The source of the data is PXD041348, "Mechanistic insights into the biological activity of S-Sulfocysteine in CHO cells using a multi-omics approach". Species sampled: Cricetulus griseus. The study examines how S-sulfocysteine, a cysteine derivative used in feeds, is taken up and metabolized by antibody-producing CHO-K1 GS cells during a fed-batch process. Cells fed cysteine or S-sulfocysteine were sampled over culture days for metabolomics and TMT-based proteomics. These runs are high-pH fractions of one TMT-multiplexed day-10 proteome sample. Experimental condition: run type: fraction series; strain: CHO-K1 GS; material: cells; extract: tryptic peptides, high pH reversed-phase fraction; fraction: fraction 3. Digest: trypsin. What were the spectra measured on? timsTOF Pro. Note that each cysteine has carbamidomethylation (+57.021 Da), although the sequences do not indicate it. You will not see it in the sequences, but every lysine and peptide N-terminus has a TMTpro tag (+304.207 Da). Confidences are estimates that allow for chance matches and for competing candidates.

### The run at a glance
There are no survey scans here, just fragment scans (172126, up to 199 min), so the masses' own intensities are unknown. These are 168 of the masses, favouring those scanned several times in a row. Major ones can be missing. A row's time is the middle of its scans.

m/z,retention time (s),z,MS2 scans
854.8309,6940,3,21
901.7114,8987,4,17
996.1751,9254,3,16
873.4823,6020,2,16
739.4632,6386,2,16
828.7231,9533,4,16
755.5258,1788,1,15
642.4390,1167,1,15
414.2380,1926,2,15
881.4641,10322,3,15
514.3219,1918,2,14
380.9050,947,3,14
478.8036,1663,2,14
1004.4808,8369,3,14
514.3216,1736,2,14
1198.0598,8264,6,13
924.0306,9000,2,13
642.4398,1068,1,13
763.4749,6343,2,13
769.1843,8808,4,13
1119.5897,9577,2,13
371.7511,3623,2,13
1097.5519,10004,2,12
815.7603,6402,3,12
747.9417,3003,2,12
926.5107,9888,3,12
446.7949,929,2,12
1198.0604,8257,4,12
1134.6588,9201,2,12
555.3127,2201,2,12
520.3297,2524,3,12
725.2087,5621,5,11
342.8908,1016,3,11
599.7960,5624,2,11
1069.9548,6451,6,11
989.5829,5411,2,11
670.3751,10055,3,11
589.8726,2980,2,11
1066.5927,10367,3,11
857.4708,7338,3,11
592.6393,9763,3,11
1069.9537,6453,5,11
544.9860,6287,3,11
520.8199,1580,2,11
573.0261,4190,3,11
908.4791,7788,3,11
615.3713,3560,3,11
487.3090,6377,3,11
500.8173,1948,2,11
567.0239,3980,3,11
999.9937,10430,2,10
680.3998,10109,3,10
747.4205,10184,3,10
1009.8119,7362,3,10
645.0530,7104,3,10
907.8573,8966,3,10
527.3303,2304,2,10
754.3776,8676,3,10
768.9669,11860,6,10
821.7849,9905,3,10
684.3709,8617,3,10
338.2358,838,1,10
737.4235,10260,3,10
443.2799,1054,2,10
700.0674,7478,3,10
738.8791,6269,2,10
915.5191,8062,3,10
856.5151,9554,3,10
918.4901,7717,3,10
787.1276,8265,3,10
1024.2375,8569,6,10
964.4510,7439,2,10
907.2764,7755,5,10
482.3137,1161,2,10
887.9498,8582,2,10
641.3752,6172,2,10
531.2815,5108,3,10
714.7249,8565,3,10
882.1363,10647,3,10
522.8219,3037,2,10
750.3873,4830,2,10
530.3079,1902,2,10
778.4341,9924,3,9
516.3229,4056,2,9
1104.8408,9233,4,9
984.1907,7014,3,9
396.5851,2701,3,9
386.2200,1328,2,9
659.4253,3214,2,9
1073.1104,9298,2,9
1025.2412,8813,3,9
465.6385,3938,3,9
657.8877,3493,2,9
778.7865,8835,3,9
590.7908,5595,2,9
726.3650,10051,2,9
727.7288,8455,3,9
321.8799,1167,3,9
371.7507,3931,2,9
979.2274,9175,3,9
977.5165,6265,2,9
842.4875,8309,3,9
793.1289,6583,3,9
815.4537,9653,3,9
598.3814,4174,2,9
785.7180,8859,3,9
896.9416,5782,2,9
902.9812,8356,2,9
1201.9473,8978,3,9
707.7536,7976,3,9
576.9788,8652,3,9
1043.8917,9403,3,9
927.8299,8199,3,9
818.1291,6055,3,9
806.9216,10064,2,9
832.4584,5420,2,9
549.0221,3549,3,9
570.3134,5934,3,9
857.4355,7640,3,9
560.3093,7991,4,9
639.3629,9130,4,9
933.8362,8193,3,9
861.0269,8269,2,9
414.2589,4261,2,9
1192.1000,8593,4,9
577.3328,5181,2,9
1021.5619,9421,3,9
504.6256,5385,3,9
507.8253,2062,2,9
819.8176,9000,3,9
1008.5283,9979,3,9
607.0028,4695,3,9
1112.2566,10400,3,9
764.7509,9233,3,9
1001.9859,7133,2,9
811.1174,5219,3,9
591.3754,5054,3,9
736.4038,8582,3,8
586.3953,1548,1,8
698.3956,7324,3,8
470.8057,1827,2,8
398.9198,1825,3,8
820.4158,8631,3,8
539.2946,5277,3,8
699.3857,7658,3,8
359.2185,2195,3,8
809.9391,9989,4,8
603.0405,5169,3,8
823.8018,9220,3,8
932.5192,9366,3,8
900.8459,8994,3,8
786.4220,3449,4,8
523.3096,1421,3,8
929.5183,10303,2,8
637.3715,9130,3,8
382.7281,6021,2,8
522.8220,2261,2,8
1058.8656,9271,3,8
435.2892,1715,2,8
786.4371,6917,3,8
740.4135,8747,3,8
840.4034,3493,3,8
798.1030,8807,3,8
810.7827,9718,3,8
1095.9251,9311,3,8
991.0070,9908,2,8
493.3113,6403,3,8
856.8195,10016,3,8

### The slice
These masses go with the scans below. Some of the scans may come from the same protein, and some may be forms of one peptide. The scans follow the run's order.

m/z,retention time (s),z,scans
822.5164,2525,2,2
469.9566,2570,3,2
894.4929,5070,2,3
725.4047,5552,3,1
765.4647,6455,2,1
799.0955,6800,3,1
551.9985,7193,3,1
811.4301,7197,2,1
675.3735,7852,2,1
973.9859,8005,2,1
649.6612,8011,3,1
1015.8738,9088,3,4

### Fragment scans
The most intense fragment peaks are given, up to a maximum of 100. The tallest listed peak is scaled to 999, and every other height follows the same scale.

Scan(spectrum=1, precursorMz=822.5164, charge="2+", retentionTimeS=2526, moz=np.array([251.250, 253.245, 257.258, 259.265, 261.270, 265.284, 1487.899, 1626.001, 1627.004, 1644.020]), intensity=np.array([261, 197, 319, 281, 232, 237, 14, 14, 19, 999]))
Annotation: p at 1644.020
Putative peptide: EAQAGKK [0.60]
Source protein: Fer-1 like family member 4 (Fer1l4, A0A8C2M154), if the peptide is right

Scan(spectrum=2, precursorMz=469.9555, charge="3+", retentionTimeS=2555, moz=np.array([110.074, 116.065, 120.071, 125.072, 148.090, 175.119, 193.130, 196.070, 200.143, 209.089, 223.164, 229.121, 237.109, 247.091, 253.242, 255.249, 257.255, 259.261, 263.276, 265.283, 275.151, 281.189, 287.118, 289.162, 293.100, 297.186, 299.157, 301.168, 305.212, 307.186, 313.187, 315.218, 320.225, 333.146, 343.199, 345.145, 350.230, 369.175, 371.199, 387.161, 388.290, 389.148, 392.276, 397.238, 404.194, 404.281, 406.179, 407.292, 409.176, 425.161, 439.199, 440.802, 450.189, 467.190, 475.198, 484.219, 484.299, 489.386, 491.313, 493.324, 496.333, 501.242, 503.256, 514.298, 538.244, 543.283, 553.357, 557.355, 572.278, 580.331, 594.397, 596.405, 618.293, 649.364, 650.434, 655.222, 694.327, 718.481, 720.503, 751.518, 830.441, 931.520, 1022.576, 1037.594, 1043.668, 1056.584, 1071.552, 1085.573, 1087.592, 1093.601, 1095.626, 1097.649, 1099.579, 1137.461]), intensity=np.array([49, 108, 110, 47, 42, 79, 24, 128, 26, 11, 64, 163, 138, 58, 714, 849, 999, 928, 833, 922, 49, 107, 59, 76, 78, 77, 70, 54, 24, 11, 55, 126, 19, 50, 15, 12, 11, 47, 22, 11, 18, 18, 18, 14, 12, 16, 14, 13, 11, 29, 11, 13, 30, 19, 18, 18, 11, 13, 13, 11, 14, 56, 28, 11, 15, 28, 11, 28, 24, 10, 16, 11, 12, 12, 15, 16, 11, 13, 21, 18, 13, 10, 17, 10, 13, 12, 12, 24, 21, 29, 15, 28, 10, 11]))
Annotation: y1 at 175.119 | y2 at 289.162 | y4 at 501.242 | y5 at 572.278 | intact tag at 305.212 | y4-NH3 at 484.219 | b1 at 404.281 | y3-NH3 at 387.161
Putative peptide: VKAPDNR [0.90]
Source protein: Dolichyl-diphosphooligosaccharide--protein glycosyltransferase subunit STT3B (A0A8C2QNK8)

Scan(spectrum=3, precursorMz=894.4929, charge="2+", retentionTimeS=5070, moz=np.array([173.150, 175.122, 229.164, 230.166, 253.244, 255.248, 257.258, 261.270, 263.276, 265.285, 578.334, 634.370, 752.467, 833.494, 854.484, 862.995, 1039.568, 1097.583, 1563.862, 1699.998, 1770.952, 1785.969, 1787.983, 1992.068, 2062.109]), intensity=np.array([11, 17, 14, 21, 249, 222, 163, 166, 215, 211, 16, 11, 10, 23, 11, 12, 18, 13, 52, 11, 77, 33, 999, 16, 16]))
Annotation: p at 1787.983 | b2 at 578.334 | y7 at 1097.583 | y5 at 854.484
Putative peptide: CLLNETTNSK [0.90]
Source protein: DNA-directed RNA polymerase subunit (Polr1a, A0A9J7GIK1)

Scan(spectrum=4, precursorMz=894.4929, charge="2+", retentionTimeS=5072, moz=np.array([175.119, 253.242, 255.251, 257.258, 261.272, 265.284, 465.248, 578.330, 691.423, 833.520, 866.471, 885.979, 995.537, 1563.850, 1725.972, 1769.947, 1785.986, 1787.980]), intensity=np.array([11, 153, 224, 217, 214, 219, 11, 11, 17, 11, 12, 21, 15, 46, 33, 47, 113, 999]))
Annotation: p at 1787.980 | p-NH3^2 at 885.979 | b3 at 691.423 | b1 at 465.248 | b2 at 578.330
Putative peptide: CLLNETTNSK [0.90]
Source protein: DNA-directed RNA polymerase subunit (Polr1a, A0A9J7GIK1)

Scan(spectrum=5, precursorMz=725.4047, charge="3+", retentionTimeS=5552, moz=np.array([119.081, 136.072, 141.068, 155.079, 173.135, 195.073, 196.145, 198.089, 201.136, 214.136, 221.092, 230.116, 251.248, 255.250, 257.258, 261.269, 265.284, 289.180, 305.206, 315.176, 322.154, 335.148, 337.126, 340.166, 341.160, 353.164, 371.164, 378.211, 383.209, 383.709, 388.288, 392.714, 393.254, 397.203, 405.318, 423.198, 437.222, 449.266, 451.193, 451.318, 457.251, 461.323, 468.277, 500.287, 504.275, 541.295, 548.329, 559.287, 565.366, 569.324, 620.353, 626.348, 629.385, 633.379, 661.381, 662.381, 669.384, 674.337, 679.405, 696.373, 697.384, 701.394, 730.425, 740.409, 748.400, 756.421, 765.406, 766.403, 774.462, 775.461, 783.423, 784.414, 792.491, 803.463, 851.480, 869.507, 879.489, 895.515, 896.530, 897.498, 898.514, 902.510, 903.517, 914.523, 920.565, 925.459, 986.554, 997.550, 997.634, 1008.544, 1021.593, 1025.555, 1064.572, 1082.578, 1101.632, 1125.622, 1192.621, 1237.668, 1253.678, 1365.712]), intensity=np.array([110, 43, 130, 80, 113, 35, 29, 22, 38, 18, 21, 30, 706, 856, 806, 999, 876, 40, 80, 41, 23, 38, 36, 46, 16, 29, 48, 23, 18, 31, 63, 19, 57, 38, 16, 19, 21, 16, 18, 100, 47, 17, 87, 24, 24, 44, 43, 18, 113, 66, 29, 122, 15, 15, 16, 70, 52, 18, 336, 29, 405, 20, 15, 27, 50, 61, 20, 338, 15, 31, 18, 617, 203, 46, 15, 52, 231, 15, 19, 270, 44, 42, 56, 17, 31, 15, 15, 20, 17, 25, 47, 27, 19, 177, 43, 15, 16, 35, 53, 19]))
Annotation: b5 at 784.414 | b4 at 697.384 | b5-H2O at 766.403 | y3 at 679.405 | b6 at 897.498 | b6-H2O at 879.489 | y4 at 792.491 | b8 at 1082.578 | b3 at 626.348 | y2 at 565.366 | y1 at 451.318 | b1 at 468.277 | y3-NH3 at 662.381 | b2 at 569.324 | a5 at 756.421 | y5-NH3 at 903.517 | a6 at 869.507 | a4 at 669.384 | y6 at 1021.593 | y2-NH3 at 548.329 | y4-NH3 at 775.461 | b7 at 1025.555 | b8-H2O at 1064.572
Putative peptide: YTGASLQGATQLNNK [0.99]
Source protein: Histone deacetylase (Hdac3, A0A8C2LQF5)

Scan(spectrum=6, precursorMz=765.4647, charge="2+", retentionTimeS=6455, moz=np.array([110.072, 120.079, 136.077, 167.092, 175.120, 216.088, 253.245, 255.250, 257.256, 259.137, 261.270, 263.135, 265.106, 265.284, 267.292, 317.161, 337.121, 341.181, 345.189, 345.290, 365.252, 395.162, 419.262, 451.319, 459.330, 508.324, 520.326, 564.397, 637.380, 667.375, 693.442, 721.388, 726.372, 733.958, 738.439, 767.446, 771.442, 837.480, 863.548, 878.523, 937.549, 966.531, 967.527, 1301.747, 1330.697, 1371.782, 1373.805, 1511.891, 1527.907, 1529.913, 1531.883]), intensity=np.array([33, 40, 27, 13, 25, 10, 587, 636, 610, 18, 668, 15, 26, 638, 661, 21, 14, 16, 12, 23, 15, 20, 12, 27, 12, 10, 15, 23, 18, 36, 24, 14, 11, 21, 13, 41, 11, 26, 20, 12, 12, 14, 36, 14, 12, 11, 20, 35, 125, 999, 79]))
Annotation: nothing assigned
Putative peptide: not identified

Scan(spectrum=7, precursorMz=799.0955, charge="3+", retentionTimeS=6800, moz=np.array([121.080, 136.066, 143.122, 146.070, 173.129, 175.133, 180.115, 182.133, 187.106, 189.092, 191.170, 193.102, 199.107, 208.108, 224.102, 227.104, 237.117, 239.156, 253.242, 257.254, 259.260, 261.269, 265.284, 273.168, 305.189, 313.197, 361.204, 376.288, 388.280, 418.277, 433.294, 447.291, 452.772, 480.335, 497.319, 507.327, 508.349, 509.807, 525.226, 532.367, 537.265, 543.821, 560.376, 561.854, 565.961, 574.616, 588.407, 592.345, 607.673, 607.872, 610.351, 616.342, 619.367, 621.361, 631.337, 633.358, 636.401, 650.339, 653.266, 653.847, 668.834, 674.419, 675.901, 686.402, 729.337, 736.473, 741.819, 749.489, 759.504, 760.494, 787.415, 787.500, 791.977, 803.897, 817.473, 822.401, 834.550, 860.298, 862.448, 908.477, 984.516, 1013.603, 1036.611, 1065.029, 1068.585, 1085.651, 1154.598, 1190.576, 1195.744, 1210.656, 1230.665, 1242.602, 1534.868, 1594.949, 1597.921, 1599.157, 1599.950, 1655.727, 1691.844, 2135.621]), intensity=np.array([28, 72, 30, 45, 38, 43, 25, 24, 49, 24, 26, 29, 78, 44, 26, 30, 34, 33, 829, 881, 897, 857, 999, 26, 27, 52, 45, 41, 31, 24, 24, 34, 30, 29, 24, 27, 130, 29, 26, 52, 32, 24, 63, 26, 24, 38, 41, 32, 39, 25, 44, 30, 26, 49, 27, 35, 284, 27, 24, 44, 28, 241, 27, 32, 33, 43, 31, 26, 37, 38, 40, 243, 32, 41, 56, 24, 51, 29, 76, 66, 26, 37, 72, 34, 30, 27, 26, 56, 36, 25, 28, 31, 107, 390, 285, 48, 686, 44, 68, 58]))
Annotation: y3 at 636.401 | b5 at 787.500 | b4 at 674.419 | y2 at 508.349 | b3 at 560.376 | b7 at 1013.603 | a5 at 759.504 | b2 at 447.291 | y15^3 at 650.339 | y4 at 749.489
Putative peptide: AALNLPEAASCDEIQGK [0.90]
Source protein: DNA-directed RNA polymerase subunit (Polr1a, A0A9J7GIK1)

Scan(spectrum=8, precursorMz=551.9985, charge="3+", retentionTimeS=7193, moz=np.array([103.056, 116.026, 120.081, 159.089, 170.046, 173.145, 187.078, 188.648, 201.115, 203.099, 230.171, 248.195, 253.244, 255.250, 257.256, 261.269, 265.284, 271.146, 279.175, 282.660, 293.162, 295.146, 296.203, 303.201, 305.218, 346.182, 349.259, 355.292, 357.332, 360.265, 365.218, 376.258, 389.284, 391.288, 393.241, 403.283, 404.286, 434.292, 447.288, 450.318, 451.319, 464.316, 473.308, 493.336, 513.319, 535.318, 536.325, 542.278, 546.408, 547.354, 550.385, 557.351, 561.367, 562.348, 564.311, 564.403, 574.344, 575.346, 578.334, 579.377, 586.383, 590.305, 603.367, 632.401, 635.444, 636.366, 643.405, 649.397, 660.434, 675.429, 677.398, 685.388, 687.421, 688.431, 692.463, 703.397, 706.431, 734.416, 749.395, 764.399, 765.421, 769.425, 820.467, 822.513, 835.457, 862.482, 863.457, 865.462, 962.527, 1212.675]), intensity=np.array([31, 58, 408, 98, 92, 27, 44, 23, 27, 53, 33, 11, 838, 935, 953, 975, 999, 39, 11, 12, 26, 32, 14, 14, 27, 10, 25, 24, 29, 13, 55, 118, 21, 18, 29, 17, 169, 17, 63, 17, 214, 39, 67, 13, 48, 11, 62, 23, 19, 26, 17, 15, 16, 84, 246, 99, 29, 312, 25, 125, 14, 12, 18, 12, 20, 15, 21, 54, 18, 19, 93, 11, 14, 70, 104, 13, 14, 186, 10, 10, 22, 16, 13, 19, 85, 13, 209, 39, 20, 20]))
Annotation: b2 at 564.311 | y1 at 451.319 | b5 at 863.457 | b4 at 734.416 | b1 at 404.286 | y2 at 579.377 | y3 at 692.463 | b3 at 677.398 | y2-NH3 at 562.348 | a3 at 649.397 | b6 at 962.527 | y3-NH3 at 675.429 | y1-NH3 at 434.292 | y2-H2O at 561.367
Putative peptide: VCLGEVLQK [0.99]
Source protein: DNA-directed RNA polymerase subunit (Polr1a, A0A9J7GIK1)

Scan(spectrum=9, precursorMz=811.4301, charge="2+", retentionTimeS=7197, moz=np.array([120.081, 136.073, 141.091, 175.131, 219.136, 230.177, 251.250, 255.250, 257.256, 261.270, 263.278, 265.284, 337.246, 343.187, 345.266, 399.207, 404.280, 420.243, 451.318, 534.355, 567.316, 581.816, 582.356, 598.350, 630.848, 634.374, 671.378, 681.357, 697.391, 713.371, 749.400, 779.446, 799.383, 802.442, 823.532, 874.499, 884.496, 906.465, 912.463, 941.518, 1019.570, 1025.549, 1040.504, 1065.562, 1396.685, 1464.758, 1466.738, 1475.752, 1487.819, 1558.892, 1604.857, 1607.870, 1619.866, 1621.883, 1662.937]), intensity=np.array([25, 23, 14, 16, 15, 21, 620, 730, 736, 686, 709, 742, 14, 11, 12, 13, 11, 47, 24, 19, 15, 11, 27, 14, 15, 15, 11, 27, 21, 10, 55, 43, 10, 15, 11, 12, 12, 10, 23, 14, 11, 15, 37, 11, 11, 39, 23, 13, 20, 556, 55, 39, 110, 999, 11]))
Annotation: b1 at 420.243 | b6 at 1040.504 | y2 at 582.356 | b3 at 681.357 | immonium F at 120.081 | y1 at 451.318 | y3 at 697.391 | b2 at 567.316 | p-H2O^2 at 802.442 | y5 at 941.518
Putative peptide: DFNMIDMK [0.90]
Source protein: DNA-directed RNA polymerase subunit (Polr1a, A0A9J7GIK1)

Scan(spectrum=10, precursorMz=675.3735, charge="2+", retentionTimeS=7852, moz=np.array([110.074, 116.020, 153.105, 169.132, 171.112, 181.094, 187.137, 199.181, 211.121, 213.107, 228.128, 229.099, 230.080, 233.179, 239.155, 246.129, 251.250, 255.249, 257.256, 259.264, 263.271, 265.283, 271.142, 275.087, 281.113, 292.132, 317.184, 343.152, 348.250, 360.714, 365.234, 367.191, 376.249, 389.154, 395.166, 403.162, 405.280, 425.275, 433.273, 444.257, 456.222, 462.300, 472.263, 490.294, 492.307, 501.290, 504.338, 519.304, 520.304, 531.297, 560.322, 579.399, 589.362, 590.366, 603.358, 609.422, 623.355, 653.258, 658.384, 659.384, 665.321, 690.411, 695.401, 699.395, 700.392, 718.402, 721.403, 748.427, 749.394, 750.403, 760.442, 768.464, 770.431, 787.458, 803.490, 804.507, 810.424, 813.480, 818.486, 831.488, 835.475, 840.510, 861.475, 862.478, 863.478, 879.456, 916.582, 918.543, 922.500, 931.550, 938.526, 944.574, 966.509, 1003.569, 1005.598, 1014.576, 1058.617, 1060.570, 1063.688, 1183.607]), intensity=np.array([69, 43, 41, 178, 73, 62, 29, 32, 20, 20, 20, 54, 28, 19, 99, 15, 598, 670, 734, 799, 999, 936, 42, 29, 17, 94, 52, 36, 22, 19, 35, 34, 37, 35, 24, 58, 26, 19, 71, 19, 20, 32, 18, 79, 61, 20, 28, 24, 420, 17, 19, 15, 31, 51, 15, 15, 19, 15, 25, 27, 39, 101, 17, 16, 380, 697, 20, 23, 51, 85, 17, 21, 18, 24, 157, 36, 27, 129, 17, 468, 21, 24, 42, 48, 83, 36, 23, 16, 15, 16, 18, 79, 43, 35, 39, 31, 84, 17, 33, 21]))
Annotation: b5 at 718.402 | b6 at 831.488 | b3 at 520.304 | b5-H2O at 700.392 | a6 at 803.490 | b6-H2O at 813.480 | a5 at 690.411 | y2 at 292.132 | b8 at 1058.617 | b7 at 944.574 | b2 at 433.273 | a3 at 492.307 | b1 at 376.249 | y3-NH3 at 389.154 | a2 at 405.280 | a7 at 916.582 | int PTLL at 425.275
Putative peptide: AGSPTLLNCL [0.99]
Source protein: Dolichyl-diphosphooligosaccharide--protein glycosyltransferase subunit STT3B (A0A8C2QNK8)

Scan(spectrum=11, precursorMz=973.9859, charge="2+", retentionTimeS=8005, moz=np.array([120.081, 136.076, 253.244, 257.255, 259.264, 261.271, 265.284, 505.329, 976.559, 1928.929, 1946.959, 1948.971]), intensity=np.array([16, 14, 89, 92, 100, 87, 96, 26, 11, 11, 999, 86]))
Annotation: p at 1946.959 | b2 at 505.329 | immonium F at 120.081 | immonium Y at 136.076
Putative peptide: SLPCFEPYEFTPR [0.60]
Source protein: DNA-directed RNA polymerase subunit (Polr1a, A0A9J7GIK1), if the peptide is right

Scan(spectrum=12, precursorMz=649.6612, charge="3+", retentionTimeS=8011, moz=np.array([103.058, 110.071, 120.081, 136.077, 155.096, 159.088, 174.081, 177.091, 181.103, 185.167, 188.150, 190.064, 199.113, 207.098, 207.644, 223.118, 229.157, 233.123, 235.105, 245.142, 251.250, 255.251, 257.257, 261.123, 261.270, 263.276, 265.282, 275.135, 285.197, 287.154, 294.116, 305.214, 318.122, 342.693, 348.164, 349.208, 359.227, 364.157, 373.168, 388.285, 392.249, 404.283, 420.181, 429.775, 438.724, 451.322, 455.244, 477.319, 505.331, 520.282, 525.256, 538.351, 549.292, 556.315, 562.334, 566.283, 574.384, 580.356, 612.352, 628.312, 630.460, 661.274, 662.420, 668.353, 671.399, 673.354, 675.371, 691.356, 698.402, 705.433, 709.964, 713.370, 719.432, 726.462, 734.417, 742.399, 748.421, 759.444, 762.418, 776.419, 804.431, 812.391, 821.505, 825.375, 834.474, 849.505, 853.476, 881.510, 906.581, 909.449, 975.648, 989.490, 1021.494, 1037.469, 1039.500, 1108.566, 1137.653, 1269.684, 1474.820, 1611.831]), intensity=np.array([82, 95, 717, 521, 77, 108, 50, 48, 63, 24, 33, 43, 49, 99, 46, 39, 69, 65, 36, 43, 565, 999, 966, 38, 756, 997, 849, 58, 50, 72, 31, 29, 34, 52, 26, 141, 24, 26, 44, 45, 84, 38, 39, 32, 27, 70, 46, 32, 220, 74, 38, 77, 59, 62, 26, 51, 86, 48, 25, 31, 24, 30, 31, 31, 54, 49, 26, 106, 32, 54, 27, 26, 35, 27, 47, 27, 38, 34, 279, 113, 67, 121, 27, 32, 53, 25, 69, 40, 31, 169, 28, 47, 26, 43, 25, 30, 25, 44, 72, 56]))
Annotation: immonium F at 120.081 | immonium Y at 136.077 | b4 at 762.418 | b2 at 505.331 | y7 at 909.449 | y6 at 812.391 | a3 at 574.384 | b1 at 392.249 | y4 at 520.282 | a4 at 734.417 | intact tag at 305.214
Putative peptide: SLPCFEPYEFTPR [0.95]
Source protein: DNA-directed RNA polymerase subunit (Polr1a, A0A9J7GIK1)

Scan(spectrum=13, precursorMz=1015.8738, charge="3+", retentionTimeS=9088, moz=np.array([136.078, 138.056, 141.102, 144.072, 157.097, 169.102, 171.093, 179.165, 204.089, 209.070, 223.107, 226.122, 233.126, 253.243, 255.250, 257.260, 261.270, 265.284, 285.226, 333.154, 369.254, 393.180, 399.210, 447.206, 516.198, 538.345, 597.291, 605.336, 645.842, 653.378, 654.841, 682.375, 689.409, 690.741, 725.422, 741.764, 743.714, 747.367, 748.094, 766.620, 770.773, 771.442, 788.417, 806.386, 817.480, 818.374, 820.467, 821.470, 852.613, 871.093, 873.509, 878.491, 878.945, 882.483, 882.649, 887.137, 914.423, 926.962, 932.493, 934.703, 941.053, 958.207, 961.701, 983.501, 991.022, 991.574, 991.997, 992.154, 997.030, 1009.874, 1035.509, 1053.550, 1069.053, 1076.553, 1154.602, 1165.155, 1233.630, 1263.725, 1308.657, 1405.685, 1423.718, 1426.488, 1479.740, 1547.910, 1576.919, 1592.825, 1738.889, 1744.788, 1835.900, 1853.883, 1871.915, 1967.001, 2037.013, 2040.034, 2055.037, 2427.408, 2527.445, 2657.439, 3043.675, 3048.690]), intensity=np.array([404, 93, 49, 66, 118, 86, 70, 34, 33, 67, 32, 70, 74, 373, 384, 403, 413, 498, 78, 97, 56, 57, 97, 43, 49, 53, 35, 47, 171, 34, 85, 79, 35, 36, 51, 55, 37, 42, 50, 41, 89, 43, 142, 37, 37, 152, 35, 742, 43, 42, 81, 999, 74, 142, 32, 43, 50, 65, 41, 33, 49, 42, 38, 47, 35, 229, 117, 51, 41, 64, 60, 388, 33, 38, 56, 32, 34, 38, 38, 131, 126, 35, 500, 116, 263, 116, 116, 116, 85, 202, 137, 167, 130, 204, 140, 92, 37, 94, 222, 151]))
Annotation: y6 at 878.491 | y5 at 821.470 | b12 at 1479.740 | immonium Y at 136.078 | b7 at 1053.550 | y7 at 991.574 | b15-NH3 at 1853.883 | b5 at 882.483 | b17 at 2055.037 | b11-NH3 at 1405.685 | b17-H2O at 2037.013 | b13 at 1592.825 | b3 at 682.375 | p-H2O^3 at 1009.874 | y17^2 at 997.030 | y3 at 653.378
Putative peptide: YVDSLGNPSANGLYDLALGPADSK [0.90]
Source protein: DNA-directed RNA polymerase subunit (Polr1a, A0A9J7GIK1)

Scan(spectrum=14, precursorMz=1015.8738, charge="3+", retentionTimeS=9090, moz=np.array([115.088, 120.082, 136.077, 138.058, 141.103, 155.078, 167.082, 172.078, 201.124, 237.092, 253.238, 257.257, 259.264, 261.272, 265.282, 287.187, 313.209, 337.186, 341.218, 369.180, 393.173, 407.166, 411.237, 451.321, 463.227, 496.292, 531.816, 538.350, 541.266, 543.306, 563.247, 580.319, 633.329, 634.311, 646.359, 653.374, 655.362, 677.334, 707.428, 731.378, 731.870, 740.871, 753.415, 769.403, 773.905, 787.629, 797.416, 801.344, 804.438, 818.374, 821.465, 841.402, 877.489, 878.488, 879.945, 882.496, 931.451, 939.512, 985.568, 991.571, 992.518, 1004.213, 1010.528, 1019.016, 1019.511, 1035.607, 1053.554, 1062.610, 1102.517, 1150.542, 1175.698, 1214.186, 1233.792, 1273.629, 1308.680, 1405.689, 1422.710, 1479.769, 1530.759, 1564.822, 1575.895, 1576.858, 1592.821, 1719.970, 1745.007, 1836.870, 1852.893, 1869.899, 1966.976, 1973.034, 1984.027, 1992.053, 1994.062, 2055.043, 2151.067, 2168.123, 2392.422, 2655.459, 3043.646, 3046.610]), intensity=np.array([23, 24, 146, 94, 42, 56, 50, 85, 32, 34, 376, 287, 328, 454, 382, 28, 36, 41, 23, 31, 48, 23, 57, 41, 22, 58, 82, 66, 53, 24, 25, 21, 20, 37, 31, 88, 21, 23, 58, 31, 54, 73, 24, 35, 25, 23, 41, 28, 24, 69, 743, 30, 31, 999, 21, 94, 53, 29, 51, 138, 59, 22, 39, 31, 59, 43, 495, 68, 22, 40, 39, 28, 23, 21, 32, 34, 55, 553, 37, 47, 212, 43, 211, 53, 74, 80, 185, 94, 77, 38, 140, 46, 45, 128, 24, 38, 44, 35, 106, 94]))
The same precursor as scan 13 and at about the same time. Recurring here: that scan's b7, b12, b13, b17, y3, y5, y6 and y7.
Annotation: y6 at 878.488 | y5 at 821.465 | b12 at 1479.769 | b7 at 1053.554 | b13 at 1592.821 | b15-H2O at 1852.893 | immonium Y at 136.077 | b16 at 1984.027 | y7 at 991.571 | b17 at 2055.043 | b5 at 882.496 | y3 at 653.374 | y8^2 at 531.816 | b16-NH3 at 1966.976 | y8 at 1062.610 | y2 at 538.350 | y7^2 at 496.292 | y5^2 at 411.237 | b11 at 1422.710 | a13 at 1564.822 | y1 at 451.321 | y9 at 1175.698 | b18 at 2168.123 | b4 at 769.403 | b11-NH3 at 1405.689 | int SL at 201.124 | b10 at 1308.680 | b6 at 939.512 | b18-NH3 at 2151.067 | y5-NH3 at 804.438
Putative peptide: YVDSLGNPSANGLYDLALGPADSK [0.99]
Source protein: DNA-directed RNA polymerase subunit (Polr1a, A0A9J7GIK1)

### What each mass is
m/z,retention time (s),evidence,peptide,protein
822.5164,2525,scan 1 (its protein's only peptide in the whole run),EAQAGKK (uncertain),"Fer1l4, if the peptide is right (rests on one peptide)"
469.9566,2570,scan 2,VKAPDNR,Dolichyl-diphosphooligosaccharide--protein glycosyltransferase subunit STT3B (A0A8C2QNK8)
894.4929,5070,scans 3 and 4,CLLNETTNSK,Polr1a
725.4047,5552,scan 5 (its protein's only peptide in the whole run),YTGASLQGATQLNNK,Hdac3 (rests on one peptide)
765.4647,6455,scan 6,unknown,-
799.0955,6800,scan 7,AALNLPEAASCDEIQGK,Polr1a
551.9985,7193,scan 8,VCLGEVLQK,Polr1a
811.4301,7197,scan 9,DFNMIDMK,Polr1a
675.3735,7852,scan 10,AGSPTLLNCL,Dolichyl-diphosphooligosaccharide--protein glycosyltransferase subunit STT3B (A0A8C2QNK8)
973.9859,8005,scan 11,SLPCFEPYEFTPR (uncertain),"Polr1a, if the peptide is right"
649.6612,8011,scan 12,SLPCFEPYEFTPR,Polr1a
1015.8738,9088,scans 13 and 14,YVDSLGNPSANGLYDLALGPADSK,Polr1a

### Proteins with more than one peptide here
- Scans 2 and 10: 2 peptides of Dolichyl-diphosphooligosaccharide--protein glycosyltransferase subunit STT3B (A0A8C2QNK8). These scans cover residues 705-714 and 770-776 of its 824 residues.
- Scans 3, 4, 7, 8, 9, 12, 13 and 14: 6 peptides of DNA-directed RNA polymerase subunit (Polr1a, A0A9J7GIK1). These scans cover residues 38-61, 836-852, 864-871, 941-953, 1295-1303 and 1560-1569 of its 1718 residues. Scan 11 may belong here too.